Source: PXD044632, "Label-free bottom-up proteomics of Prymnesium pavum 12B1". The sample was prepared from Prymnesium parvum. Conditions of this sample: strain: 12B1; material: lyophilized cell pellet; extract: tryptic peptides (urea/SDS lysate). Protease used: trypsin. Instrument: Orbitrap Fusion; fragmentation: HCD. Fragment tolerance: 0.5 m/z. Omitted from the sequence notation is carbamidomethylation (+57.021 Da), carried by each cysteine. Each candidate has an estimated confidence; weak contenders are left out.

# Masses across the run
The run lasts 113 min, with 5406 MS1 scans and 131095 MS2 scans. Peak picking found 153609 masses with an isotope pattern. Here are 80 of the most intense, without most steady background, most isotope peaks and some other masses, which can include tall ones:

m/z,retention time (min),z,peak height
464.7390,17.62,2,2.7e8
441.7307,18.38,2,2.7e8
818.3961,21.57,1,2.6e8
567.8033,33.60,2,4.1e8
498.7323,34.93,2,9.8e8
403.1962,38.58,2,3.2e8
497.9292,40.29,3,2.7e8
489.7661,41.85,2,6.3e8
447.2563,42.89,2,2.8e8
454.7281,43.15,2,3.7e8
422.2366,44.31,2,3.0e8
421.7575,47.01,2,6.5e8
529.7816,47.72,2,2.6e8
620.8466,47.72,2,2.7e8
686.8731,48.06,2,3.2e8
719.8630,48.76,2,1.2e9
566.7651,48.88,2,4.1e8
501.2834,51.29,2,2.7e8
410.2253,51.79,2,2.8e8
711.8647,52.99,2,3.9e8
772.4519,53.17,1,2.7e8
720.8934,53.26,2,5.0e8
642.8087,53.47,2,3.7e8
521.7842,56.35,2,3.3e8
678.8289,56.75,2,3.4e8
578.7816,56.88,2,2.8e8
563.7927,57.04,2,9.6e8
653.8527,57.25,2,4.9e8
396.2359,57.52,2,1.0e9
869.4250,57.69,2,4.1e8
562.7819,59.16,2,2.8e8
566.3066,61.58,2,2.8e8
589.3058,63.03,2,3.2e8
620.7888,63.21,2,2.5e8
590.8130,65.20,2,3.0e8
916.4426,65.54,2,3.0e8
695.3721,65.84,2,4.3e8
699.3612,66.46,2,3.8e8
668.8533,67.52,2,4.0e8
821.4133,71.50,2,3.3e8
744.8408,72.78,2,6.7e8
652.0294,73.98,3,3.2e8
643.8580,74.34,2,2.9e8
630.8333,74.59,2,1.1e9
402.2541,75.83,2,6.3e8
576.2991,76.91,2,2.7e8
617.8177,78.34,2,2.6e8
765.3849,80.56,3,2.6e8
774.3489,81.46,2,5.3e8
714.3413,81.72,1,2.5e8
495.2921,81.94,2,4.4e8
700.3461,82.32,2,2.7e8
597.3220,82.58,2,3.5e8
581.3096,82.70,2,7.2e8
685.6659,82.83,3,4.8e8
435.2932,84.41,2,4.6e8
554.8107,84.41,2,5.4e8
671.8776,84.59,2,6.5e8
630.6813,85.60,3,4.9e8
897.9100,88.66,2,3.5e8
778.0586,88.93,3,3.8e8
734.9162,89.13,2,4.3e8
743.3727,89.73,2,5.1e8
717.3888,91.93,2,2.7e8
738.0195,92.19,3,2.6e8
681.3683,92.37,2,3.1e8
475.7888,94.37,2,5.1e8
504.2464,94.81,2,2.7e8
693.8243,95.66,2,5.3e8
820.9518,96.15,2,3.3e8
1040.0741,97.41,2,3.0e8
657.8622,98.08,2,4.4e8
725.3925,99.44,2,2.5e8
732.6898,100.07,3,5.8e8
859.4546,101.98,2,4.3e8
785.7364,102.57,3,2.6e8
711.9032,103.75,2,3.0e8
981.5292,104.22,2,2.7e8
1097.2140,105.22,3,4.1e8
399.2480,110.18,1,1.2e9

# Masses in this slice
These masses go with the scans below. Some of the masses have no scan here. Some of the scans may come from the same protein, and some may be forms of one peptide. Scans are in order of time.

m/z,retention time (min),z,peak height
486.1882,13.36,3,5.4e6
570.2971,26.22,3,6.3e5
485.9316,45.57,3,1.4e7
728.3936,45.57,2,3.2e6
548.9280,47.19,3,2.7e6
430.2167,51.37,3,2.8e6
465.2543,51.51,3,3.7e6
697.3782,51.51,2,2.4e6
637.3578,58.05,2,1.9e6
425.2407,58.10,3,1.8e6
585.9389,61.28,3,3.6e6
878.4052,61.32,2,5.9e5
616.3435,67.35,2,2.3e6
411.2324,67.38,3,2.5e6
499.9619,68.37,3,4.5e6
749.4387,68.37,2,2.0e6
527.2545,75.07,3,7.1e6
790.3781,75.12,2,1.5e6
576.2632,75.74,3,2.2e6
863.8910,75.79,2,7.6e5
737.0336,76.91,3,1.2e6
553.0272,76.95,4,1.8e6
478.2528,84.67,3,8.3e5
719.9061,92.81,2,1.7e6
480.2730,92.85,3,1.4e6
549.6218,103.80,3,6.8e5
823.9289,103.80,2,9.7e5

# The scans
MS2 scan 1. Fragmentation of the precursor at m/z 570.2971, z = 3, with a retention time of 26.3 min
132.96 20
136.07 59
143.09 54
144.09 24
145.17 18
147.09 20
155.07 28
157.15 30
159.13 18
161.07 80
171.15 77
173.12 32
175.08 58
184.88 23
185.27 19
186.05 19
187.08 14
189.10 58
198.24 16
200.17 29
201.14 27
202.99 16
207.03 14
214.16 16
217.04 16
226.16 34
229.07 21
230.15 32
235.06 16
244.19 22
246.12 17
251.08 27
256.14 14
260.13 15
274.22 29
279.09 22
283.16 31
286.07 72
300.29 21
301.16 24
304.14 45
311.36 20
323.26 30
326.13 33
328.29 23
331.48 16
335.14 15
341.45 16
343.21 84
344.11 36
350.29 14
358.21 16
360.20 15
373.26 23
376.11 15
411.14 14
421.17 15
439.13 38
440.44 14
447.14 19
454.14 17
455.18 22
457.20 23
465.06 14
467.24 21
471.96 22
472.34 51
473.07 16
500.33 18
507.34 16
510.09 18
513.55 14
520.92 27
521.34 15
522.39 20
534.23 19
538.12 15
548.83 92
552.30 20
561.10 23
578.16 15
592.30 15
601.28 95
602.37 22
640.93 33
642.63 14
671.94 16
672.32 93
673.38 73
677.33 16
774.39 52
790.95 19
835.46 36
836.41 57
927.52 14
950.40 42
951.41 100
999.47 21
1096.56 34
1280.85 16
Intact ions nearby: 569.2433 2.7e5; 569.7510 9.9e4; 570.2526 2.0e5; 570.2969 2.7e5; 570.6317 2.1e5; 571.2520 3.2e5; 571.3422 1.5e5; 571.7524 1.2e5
Peak assignments:
mz,ion
147.09,y1 +K
335.14,y3 +ST
521.34,y5 +GE
578.16,y6 +G
677.33,y7 +V
774.39,y8 +P
999.47,y10 +PK
500.33,y10^2
1096.56,y11 +P
548.83,y11^2
592.30,y12^2 +S
1280.85,y13 +P
640.93,y13^2
790.95,y16^2 +ATQ
200.17,b3 +GAA
301.16,b4 +T
283.16,b4-18
411.14,b5-18
Proposed sequence: GAATQPSPPKPVGGESTK
Match confidence: strong

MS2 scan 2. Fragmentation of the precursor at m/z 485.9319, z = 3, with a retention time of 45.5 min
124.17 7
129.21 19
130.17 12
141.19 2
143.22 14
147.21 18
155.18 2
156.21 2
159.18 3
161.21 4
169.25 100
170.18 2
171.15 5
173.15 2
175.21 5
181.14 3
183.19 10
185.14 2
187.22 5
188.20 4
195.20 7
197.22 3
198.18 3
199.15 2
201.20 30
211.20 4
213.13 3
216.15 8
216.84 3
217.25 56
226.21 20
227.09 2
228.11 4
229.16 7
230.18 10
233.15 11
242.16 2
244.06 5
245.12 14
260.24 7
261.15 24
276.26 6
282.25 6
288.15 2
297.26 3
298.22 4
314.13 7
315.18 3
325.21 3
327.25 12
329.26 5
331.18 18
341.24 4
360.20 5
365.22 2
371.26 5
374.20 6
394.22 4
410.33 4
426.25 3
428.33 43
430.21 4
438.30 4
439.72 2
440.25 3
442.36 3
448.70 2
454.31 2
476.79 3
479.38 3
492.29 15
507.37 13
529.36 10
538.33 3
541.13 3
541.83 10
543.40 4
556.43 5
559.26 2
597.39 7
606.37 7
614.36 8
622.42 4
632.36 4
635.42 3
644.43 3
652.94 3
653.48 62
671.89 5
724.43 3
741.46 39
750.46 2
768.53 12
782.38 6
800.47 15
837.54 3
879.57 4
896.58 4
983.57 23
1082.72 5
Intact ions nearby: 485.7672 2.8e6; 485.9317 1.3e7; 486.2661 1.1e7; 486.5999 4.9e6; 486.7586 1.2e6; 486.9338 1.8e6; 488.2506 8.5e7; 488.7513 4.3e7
Peak assignments:
mz,ion
147.21,y1 +K
260.24,y2 +I
331.18,y3 +A
428.33,y4 +P
556.43,y5 +K
653.48,y6 +P
327.25,y6^2
768.53,y7 +D
896.58,y8 +Q
983.57,y9 +S
492.29,y9^2
1082.72,y10 +V
541.83,y10^2
606.37,y11^2 +E
671.89,y12^2 +M
245.12,b2 +LM
374.20,b3 +E
129.21,y1-18
410.33,y4-18
217.25,a2
Proposed sequence: LMEVSQDPKPAIK
Match confidence: very strong

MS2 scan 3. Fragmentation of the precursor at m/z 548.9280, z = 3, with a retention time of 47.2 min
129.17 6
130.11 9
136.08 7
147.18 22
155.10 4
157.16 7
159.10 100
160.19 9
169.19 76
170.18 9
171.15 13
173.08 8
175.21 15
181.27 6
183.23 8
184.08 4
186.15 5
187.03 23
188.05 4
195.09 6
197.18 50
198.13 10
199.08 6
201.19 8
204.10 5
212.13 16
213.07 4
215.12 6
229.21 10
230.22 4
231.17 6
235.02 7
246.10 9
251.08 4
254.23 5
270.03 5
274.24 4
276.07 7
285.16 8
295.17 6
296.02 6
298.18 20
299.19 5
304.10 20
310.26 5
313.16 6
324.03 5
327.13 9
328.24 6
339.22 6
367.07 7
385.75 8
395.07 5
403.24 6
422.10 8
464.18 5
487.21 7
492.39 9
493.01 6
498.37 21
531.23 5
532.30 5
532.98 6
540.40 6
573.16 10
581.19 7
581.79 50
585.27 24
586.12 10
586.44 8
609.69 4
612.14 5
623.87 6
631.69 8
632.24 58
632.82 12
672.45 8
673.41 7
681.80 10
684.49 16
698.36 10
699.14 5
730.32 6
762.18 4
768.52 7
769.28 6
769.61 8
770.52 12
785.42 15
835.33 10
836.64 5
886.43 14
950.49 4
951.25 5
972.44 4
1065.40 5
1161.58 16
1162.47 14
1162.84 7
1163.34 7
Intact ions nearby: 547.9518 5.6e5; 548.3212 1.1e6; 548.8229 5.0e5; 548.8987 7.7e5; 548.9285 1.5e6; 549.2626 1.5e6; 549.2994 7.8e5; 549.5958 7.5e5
Peak assignments:
mz,ion
175.21,y1 +R
422.10,y3 +CS
585.27,y4 +Y
698.36,y5 +I
835.33,y6 +H
950.49,y7 +D
532.98,y8^2 +N
1161.58,y9 +P
632.24,y10^2 +T
681.80,y11^2 +V
187.03,b2 +SV
157.16,y1-18
672.45,y11-18^2
770.52,y13-18^2
169.19,b2-18
159.10,a2
136.08,immonium Y
586.12,y4 13C
1162.47,y9 13C
Proposed sequence: SVPVTPNDHIYCSR
Match confidence: very strong

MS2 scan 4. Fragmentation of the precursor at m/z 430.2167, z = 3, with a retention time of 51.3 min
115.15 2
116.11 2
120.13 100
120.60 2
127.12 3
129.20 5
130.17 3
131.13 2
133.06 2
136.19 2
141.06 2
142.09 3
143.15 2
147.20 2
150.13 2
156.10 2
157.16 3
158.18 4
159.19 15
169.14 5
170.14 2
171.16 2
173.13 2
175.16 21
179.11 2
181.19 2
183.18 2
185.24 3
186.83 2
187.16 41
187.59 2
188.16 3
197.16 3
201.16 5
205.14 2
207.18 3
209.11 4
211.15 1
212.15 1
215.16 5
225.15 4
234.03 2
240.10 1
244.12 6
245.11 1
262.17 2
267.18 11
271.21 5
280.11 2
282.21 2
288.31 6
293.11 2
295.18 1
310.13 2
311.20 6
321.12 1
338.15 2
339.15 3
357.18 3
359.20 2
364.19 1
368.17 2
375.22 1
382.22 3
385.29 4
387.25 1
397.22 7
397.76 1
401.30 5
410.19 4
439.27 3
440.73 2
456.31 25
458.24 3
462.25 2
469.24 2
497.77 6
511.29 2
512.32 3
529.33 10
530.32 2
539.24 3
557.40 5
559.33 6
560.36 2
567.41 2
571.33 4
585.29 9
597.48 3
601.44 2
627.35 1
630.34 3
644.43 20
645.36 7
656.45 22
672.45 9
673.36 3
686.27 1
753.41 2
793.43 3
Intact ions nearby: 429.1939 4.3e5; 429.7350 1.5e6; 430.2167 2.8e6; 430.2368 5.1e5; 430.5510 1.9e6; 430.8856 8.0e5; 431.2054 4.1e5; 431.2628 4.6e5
Peak assignments:
mz,ion
175.16,y1 +R
288.31,y2 +L
456.31,y4 +PA
585.29,y5 +E
656.45,y6 +A
793.43,y7 +H
397.22,y7^2
497.77,y10^2 +GGS
571.33,y11^2 +F
157.16,y1-18
158.18,y1-17
271.21,y2-17
439.27,y4-17
267.18,a2
120.13,immonium F
Proposed sequence: FFGGSHAEPALR
Match confidence: very strong

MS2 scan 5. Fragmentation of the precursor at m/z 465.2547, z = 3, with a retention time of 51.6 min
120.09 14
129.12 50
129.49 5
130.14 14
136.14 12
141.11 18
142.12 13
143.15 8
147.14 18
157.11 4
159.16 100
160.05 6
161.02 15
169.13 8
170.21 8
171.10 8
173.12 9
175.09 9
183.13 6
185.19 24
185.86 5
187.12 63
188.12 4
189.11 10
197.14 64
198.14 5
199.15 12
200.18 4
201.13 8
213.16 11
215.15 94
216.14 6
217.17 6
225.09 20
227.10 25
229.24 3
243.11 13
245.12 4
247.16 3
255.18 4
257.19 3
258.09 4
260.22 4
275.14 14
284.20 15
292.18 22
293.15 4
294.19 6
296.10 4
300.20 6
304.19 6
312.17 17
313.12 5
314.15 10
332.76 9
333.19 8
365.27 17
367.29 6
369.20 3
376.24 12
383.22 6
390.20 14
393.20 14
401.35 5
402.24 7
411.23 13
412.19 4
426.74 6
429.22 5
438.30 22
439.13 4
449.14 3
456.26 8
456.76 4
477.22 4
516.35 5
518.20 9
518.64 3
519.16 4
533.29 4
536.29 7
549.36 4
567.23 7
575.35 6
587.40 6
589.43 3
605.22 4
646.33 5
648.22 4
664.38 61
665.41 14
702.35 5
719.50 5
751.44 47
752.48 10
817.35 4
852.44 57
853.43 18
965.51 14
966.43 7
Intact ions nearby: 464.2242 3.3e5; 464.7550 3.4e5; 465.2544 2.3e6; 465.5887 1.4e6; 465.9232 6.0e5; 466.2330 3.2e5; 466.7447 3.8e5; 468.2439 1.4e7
Peak assignments:
mz,ion
147.14,y1 +K
275.14,y2 +K
438.30,y3 +Y
284.20,y4^2 +E
664.38,y5 +P
332.76,y5^2
751.44,y6 +S
376.24,y6^2
852.44,y7 +T
426.74,y7^2
965.51,y8 +I
243.11,b2 +EL
429.22,b4 +SV
129.12,y1-18
257.19,y2-18
549.36,y4-18
646.33,y5-18
225.09,b2-18
312.17,b3-18
411.23,b4-18
215.15,a2
136.14,immonium Y
412.19,b4-18 13C
439.13,y3 13C
665.41,y5 13C
752.48,y6 13C
853.43,y7 13C
966.43,y8 13C
Proposed sequence: ELSVITSPEYKK
Match confidence: very strong

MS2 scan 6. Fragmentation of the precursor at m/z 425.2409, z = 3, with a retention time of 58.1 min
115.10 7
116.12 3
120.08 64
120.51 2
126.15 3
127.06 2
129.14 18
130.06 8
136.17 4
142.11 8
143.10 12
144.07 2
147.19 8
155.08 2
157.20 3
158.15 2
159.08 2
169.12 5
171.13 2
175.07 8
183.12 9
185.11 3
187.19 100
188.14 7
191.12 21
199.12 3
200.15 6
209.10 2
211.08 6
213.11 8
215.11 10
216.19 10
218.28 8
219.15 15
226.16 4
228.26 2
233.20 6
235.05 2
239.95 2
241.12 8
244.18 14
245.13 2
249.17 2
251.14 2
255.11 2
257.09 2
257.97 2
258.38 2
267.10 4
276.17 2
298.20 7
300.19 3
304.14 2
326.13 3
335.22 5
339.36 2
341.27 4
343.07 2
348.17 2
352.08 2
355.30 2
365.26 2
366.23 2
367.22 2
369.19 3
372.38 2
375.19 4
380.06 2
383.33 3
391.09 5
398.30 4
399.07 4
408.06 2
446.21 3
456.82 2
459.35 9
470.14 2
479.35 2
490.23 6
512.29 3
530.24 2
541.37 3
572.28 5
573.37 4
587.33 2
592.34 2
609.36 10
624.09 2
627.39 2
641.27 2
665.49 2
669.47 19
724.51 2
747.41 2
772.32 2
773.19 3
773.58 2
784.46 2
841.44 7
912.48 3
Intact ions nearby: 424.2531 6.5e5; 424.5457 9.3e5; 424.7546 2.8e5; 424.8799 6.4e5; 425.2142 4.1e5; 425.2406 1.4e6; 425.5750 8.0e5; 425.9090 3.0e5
Peak assignments:
mz,ion
147.19,y1 +K
244.18,y2 +P
372.38,y3 +K
459.35,y4 +S
669.47,y6 +PL
335.22,y6^2
784.46,y7 +D
841.44,y8 +G
912.48,y9 +A
215.11,b2 +TI
490.23,b5 +FAG
129.14,y1-18
226.16,y2-18
355.30,y3-17
187.19,a2
120.08,immonium F
Proposed sequence: TIFAGDPLSKPK
Match confidence: very strong

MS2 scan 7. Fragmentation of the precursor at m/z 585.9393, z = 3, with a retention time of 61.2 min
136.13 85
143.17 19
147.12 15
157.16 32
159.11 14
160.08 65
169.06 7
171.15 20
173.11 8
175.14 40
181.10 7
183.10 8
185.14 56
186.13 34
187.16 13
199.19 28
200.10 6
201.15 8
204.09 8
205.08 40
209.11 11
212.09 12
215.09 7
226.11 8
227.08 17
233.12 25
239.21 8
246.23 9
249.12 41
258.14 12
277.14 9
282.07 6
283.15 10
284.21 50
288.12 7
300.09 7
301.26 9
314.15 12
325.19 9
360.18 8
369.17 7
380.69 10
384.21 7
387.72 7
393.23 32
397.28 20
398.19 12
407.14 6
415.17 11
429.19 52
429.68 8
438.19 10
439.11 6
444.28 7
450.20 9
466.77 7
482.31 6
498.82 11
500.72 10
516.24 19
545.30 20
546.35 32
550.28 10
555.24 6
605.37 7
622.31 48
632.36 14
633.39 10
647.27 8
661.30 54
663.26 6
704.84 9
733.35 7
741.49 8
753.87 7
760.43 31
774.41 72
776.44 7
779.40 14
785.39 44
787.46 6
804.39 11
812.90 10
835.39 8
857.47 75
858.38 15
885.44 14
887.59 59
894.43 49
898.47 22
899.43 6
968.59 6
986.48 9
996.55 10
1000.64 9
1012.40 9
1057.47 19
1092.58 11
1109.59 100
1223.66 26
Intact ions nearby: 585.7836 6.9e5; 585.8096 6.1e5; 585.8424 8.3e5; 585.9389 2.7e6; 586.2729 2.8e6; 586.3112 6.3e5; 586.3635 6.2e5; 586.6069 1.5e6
Peak assignments:
mz,ion
175.14,y1 +R
246.23,y2 +A
393.23,y3 +F
622.31,y5 +ND
785.39,y6 +Y
898.47,y7 +L
450.20,y7^2
1012.40,y8 +N
1109.59,y9 +P
555.24,y9^2
1223.66,y10 +N
704.84,y12^2 +GK
812.90,y14^2 +TD
233.12,b2 +MT
647.27,b6
429.68,b8^2 +PN
157.16,y1-18
605.37,y5-17
215.09,b2-18
516.24,b5-17
205.08,a2
136.13,immonium Y
899.43,y7 13C
Proposed sequence: MTDGKNPNLYNDFAR
Match confidence: very strong

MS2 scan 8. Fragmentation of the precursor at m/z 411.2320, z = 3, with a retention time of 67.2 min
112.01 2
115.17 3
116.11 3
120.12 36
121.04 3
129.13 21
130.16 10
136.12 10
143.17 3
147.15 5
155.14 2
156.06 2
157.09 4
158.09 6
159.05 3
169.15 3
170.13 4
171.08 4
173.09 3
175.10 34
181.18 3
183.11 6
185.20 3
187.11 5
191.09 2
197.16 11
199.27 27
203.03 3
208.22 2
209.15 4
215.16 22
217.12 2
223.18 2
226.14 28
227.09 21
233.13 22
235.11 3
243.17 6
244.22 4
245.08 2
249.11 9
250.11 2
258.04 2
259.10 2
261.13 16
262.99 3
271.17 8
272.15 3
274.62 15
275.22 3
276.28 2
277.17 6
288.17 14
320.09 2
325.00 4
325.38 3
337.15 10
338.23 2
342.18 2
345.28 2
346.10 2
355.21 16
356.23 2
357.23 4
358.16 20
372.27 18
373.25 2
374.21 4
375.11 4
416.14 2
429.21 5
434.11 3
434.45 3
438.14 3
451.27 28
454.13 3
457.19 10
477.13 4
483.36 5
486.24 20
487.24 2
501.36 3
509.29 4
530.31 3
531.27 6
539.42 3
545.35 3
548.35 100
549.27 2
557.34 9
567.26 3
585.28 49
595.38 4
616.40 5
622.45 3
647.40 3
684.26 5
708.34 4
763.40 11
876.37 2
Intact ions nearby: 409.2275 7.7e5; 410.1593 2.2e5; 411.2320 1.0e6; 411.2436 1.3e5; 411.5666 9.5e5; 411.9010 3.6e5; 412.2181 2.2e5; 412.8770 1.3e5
Peak assignments:
mz,ion
175.10,y1 +R
288.17,y2 +L
451.27,y3 +Y
548.35,y4 +P
274.62,y4^2
647.40,y5 +V
226.14,b2 +KP
355.21,b3 +E
486.24,b4 +M
585.28,b5 +V
157.09,y1-18
158.09,y1-17
271.17,y2-17
530.31,y4-18
209.15,b2-17
337.15,b3-18
763.40,b7-18
136.12,immonium Y
356.23,b3 13C
487.24,b4 13C
549.27,y4 13C
Proposed sequence: KPEMVVPYLR
Match confidence: very strong

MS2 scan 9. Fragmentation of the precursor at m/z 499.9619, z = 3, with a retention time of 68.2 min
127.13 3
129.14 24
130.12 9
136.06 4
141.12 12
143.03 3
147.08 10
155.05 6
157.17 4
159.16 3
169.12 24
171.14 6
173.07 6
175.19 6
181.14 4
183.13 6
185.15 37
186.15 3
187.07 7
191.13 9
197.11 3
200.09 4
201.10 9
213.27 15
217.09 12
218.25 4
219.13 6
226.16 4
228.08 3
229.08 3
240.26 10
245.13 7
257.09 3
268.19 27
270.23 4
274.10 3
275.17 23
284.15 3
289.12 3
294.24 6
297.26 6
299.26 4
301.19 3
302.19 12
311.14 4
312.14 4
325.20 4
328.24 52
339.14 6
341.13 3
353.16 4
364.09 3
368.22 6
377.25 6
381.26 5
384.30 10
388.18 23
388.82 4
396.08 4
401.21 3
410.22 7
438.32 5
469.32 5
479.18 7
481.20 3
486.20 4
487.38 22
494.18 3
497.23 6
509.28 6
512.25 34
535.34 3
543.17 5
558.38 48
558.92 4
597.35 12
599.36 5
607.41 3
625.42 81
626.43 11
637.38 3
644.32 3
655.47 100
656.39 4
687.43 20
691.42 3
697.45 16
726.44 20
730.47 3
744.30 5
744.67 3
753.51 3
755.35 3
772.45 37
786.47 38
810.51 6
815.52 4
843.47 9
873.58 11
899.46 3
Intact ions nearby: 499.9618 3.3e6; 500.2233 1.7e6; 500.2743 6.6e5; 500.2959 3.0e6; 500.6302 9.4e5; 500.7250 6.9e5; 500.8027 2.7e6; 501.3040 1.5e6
Peak assignments:
mz,ion
147.08,y1 +K
275.17,y3 +GA
388.18,y4 +I
487.38,y5 +V
558.38,y6 +A
655.47,y7 +P
328.24,y7^2
726.44,y8 +A
873.58,y9 +F
226.16,b2 +KP
297.26,b3 +A
368.22,b4 +A
512.25,b6 +SG
625.42,b7 +I
772.45,b8 +F
843.47,b9 +A
129.14,y1-18
201.10,y2-17
607.41,b7-18
597.35,a7
626.43,b7 13C
656.39,y7 13C
Proposed sequence: KPAASGIFAPAVIGAK
Match confidence: very strong

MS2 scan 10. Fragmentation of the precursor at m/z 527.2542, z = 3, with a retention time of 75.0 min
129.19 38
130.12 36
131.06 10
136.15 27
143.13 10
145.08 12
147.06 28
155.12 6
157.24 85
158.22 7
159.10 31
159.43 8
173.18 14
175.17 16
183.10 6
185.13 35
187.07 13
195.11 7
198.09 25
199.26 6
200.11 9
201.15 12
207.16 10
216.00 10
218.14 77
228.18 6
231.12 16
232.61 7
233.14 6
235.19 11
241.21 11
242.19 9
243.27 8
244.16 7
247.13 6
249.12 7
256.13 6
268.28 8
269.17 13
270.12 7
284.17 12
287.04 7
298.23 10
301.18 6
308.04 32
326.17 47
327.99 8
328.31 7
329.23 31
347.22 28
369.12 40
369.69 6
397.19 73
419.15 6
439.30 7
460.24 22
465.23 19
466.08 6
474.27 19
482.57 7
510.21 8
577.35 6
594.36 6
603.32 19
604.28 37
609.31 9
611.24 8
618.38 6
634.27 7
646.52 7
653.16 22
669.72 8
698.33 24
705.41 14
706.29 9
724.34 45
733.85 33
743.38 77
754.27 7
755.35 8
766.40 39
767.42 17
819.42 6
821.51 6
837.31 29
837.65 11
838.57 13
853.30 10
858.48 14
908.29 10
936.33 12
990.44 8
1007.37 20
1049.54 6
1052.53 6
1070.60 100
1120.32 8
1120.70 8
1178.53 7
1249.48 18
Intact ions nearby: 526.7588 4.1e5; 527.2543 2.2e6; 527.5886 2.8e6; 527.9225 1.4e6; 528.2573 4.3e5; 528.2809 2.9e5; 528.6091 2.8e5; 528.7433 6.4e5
Peak assignments:
mz,ion
147.06,y1 +K
218.14,y2 +A
347.22,y3 +E
460.24,y4 +L
743.38,y6 +PW
858.48,y7 +D
1070.60,y9 +PD
604.28,y10^2 +H
669.72,y11^2 +M
698.33,y12^2 +G
733.85,y13^2 +A
185.13,b2 +LA
510.21,b5 +GMH
837.31,b8 +PDD
419.15,b8^2
200.11,y2-18
201.15,y2-17
1052.53,y9-18
819.42,b8-18
157.24,a2
159.10,immonium W
Proposed sequence: LAGMHPDDPWLEAK
Match confidence: very strong

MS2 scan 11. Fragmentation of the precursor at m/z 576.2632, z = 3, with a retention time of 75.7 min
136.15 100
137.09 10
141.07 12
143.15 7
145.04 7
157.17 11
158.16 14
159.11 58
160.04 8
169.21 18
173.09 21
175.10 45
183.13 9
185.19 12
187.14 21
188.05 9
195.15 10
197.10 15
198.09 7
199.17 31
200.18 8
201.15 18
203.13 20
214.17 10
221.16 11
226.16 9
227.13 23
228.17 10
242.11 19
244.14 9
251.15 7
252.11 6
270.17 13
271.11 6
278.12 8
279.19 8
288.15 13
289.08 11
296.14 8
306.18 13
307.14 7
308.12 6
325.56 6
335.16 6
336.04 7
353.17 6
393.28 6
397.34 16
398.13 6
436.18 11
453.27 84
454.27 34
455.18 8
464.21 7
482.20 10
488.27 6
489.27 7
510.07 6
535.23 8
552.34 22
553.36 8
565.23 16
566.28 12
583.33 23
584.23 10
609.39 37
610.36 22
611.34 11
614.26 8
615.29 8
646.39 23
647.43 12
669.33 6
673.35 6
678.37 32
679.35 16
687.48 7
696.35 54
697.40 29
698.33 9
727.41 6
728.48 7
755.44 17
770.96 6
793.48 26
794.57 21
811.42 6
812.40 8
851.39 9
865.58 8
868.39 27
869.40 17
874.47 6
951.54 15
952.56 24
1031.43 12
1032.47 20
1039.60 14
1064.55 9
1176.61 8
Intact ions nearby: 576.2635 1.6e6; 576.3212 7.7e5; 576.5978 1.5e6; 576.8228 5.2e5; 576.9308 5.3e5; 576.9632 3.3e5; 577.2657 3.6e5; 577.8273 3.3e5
Peak assignments:
mz,ion
175.10,y1 +R
306.18,y2 +M
453.27,y3 +F
552.34,y4 +V
609.39,y5 +G
811.42,y7 +DS
868.39,y8 +G
770.96,y14^2
187.14,b2 +DA
288.15,b3 +T
482.20,b5 +GH
583.33,b6 +T
157.17,y1-18
158.16,y1-17
535.23,y4-17
851.39,y8-17
270.17,b3-18
464.21,b5-18
565.23,b6-18
159.11,a2
678.37,b7-18 or y6-18
696.35,y6 or b7
1031.43,b10 or y9
136.15,immonium Y
454.27,y3 13C
553.36,y4 13C
584.23,b6 13C
869.40,y8 13C
Proposed sequence: DATGHTIYGDSGVFMR
Match confidence: very strong

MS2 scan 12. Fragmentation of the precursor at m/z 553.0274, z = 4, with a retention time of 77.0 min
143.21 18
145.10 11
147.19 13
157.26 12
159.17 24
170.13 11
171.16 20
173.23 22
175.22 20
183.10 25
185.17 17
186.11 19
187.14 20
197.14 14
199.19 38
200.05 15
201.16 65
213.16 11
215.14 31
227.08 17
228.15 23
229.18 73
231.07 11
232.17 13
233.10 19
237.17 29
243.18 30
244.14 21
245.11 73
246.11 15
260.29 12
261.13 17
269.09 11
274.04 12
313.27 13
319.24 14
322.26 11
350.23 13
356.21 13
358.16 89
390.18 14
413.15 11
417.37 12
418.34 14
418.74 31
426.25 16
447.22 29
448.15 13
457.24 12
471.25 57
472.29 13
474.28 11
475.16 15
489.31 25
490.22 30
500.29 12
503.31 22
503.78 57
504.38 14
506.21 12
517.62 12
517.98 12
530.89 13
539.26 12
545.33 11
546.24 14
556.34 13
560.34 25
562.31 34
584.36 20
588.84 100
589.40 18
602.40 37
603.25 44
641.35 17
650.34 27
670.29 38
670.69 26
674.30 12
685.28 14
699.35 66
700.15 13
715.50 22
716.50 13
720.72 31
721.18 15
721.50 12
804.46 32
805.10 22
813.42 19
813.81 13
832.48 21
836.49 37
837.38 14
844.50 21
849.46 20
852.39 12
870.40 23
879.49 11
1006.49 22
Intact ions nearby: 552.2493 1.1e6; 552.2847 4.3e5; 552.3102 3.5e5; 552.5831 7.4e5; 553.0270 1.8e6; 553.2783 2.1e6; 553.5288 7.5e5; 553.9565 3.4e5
Peak assignments:
mz,ion
175.22,y1 +R
232.17,y2 +G
319.24,y3 +S
447.22,y4 +Q
562.31,y5 +D
699.35,y6 +H
836.49,y7 +H
418.74,y7^2
1006.49,y9 +GL
503.78,y9^2
560.34,y10^2 +I
588.84,y11^2 +G
670.29,y12^2 +Y
720.72,y13^2 +T
813.42,y15^2 +GQ
229.18,b2 +LD
358.16,b3 +E
471.25,b4 +L
584.36,b5 +L
641.35,b6 +G
602.40,b11^2
201.16,a2
870.40,b8 or y16^2
472.29,b4 13C
837.38,y7 13C
Proposed sequence: LDELLGQTYGIGLHHDQSGR
Match confidence: very strong

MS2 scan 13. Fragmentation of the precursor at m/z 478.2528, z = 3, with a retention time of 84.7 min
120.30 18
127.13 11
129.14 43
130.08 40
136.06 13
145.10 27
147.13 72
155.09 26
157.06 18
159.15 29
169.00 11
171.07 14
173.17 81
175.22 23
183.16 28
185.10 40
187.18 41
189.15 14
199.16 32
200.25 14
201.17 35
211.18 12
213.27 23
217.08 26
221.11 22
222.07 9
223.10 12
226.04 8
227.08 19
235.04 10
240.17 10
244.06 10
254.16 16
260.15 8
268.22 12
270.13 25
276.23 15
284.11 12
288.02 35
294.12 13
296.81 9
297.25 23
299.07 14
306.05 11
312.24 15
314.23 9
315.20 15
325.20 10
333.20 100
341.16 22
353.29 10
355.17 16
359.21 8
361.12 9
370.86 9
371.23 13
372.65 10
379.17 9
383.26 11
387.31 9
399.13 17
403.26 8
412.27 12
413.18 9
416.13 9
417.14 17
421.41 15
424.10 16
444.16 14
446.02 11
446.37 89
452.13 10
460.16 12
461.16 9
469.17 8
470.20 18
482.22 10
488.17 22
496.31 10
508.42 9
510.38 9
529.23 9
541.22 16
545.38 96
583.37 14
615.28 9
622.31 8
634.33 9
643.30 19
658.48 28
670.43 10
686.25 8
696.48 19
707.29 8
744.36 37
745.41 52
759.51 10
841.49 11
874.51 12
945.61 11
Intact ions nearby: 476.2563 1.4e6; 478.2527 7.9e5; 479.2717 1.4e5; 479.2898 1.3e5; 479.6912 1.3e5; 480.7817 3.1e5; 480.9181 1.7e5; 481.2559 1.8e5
Peak assignments:
mz,ion
147.13,y1 +K
276.23,y2 +E
333.20,y3 +G
446.37,y4 +L
545.38,y5 +V
658.48,y6 +I
745.41,y7 +S
874.51,y8 +E
945.61,y9 +A
173.17,b2 +AT
359.21,b4 +VS
488.17,b5 +E
129.14,y1-18
315.20,y3-18
155.09,b2-18
254.16,b3-18
145.10,a2
Proposed sequence: ATVSEAESIVLGEK
Match confidence: very strong

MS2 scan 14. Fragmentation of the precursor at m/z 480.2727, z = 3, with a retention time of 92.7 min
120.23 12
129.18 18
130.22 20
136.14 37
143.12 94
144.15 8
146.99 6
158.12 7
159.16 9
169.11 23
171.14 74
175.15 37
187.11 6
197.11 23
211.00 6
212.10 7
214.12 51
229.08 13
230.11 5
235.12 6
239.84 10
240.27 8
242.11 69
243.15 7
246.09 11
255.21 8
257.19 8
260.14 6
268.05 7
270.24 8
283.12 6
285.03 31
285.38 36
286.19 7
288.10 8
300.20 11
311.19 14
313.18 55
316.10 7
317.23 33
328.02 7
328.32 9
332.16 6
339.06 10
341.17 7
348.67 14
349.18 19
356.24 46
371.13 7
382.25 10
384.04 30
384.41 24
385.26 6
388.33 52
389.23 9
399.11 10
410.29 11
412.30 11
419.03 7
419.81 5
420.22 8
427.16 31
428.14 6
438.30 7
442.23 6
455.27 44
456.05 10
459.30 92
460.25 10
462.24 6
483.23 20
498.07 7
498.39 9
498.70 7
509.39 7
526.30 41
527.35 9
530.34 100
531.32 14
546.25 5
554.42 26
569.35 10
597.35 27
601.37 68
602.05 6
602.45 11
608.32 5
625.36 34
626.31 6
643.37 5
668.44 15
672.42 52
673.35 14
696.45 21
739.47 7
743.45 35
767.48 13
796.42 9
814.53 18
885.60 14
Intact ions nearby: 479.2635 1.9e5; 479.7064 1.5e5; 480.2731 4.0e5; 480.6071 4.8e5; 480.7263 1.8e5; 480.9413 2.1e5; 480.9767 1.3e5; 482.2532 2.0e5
Peak assignments:
mz,ion
175.15,y1 +R
246.09,y2 +A
317.23,y3 +A
159.16,y3^2
388.33,y4 +A
459.30,y5 +A
530.34,y6 +A
601.37,y7 +A
672.42,y8 +A
743.45,y9 +A
814.53,y10 +A
885.60,y11 +A
171.14,b2 +VA
242.11,b3 +A
341.17,b4 +V
412.30,b5 +A
483.23,b6 +A
554.42,b7 +A
625.36,b8 +A
696.45,b9 +A
348.67,b9^2
767.48,b10 +A
384.41,b10^2
455.27,b12^2 +AA
526.30,b14^2 +AA
597.35,b16^2 +AA
158.12,y1-17
300.20,y3-17
442.23,y5-17
143.12,a2
214.12,a3
389.23,y4 13C
460.25,y5 13C
531.32,y6 13C
626.31,b8 13C
673.35,y8 13C
Proposed sequence: VAAVAAAAAAAAAAAAAR
Match confidence: very strong

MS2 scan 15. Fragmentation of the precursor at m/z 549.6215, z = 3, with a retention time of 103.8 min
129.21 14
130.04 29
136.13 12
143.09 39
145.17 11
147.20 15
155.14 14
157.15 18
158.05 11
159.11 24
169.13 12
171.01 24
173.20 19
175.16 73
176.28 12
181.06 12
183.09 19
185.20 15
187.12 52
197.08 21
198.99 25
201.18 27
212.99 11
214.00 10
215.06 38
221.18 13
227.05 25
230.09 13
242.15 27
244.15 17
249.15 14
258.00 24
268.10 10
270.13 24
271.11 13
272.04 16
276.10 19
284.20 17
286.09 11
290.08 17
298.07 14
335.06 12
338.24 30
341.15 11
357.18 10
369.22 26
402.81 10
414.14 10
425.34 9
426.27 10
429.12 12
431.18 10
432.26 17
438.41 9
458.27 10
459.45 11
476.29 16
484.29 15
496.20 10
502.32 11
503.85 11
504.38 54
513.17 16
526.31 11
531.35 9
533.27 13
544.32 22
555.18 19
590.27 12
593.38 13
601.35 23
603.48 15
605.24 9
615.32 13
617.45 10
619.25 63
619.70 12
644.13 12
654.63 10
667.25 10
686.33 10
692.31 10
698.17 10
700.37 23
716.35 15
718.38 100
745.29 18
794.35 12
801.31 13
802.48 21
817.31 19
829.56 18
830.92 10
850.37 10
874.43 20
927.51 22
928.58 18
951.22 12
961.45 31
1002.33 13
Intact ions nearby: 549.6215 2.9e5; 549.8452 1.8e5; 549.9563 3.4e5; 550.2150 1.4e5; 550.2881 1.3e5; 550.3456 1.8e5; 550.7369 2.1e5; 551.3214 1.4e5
Peak assignments:
mz,ion
175.16,y1 +R
290.08,y2 +D
504.38,y4 +TI
619.25,y5 +D
718.38,y6 +V
817.31,y7 +V
874.43,y8 +G
961.45,y9 +S
215.06,b2 +IT
544.32,b5 +LTD
615.32,b6 +A
686.33,b7 +A
526.31,b5-18
187.12,a2
Proposed sequence: ITLTDAASGVVDTIDR
Match confidence: very strong

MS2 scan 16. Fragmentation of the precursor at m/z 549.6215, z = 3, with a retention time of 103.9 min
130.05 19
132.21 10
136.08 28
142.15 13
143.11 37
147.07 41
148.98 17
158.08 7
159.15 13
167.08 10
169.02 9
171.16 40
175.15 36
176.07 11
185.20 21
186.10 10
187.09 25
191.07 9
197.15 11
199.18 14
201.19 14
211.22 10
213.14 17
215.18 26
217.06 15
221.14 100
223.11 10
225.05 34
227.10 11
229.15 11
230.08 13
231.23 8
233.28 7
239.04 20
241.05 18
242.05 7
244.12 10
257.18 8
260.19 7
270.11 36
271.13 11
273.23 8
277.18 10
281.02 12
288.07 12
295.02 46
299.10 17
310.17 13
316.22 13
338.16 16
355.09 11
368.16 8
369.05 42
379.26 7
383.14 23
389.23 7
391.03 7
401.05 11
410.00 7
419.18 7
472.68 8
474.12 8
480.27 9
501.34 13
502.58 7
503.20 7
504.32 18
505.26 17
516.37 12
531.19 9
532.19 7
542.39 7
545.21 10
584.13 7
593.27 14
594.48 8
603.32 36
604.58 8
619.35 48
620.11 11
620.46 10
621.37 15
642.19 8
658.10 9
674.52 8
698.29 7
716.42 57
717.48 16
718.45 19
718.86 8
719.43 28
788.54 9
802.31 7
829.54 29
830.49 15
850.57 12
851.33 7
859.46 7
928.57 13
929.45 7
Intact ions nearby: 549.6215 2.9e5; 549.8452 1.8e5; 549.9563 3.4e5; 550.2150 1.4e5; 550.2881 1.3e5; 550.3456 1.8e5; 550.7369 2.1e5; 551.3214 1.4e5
The same precursor as scan 15 and at about the same time. The peaks in common include that scan's b2, y1, y4, y5 and y6.
Peak assignments:
mz,ion
175.15,y1 +R
504.32,y4 +TID
619.35,y5 +D
718.45,y6 +V
215.18,b2 +IT
158.08,y1-17
197.15,b2-18
310.17,y5^2 or b3-18
Proposed sequence: ITLTDAASGVVDTIDR
Match confidence: strong

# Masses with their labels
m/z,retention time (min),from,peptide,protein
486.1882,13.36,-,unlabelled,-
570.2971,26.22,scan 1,GAATQPSPPKPVGGESTK,Uncharacterized protein (A0AB34IDW2)
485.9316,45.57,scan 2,LMEVSQDPKPAIK,ABC transporter domain-containing protein (A0AB34J6F6)
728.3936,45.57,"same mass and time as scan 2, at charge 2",LMEVSQDPKPAIK,ABC transporter domain-containing protein (A0AB34J6F6)
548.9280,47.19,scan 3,SVPVTPNDHIYCSR,Phosphofructokinase domain-containing protein (A0AB34K6H5)
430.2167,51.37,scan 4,FFGGSHAEPALR,U-box domain-containing protein (A0AB34IGV7)
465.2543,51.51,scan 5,ELSVITSPEYKK,Uncharacterized protein (A0AB34JUR4)
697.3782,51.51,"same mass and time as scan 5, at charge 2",ELSVITSPEYKK,Uncharacterized protein (A0AB34JUR4)
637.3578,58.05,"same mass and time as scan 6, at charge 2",TIFAGDPLSKPK,TLC domain-containing protein (A0AB34ISD7)
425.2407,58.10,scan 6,TIFAGDPLSKPK,TLC domain-containing protein (A0AB34ISD7)
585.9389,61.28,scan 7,MTDGKNPNLYNDFAR,Acyl-[acyl-carrier-protein] desaturase (A0AB34JQP6)
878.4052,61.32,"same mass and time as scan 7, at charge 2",MTDGKNPNLYNDFAR,Acyl-[acyl-carrier-protein] desaturase (A0AB34JQP6)
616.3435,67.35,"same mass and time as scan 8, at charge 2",KPEMVVPYLR,ABC transporter domain-containing protein (A0AB34J6F6)
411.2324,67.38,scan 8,KPEMVVPYLR,ABC transporter domain-containing protein (A0AB34J6F6)
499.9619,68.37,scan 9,KPAASGIFAPAVIGAK,EF-hand domain-containing protein (A0AB34JBP1)
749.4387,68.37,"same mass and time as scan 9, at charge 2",KPAASGIFAPAVIGAK,EF-hand domain-containing protein (A0AB34JBP1)
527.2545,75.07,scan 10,LAGMHPDDPWLEAK,Glutathione transferase (A0AB34JK07)
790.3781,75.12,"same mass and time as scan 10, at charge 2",LAGMHPDDPWLEAK,Glutathione transferase (A0AB34JK07)
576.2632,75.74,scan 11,DATGHTIYGDSGVFMR,Phosphofructokinase domain-containing protein (A0AB34K6H5)
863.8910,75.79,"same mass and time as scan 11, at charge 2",DATGHTIYGDSGVFMR,Phosphofructokinase domain-containing protein (A0AB34K6H5)
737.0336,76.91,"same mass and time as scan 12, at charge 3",LDELLGQTYGIGLHHDQSGR,Uncharacterized protein (A0AB34JUR4)
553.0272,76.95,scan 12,LDELLGQTYGIGLHHDQSGR,Uncharacterized protein (A0AB34JUR4)
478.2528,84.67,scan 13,ATVSEAESIVLGEK,ABC transporter domain-containing protein (A0AB34J6F6)
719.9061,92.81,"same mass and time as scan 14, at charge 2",VAAVAAAAAAAAAAAAAR,PH domain-containing protein (A0AB34IPL7)
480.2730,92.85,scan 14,VAAVAAAAAAAAAAAAAR,PH domain-containing protein (A0AB34IPL7)
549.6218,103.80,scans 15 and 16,ITLTDAASGVVDTIDR,Ubiquitin-like domain-containing protein (A0AB34IT94)
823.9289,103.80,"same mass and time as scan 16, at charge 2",ITLTDAASGVVDTIDR,Ubiquitin-like domain-containing protein (A0AB34IT94)

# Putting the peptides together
- Scans 2, 8 and 13: 3 peptides of ABC transporter domain-containing protein (AB1Y20_005507, A0AB34J6F6). These scans cover residues 155-167 and 355-378 of its 1045 residues.
- Scans 3 and 11: 2 peptides of Phosphofructokinase domain-containing protein (AB1Y20_001010, A0AB34K6H5). These scans cover residues 469-484 and 509-522 of its 590 residues.
- Scans 5 and 12: 2 peptides of Uncharacterized protein (AB1Y20_020855, A0AB34JUR4). These scans cover residues 79-90 and 97-116 of its 616 residues.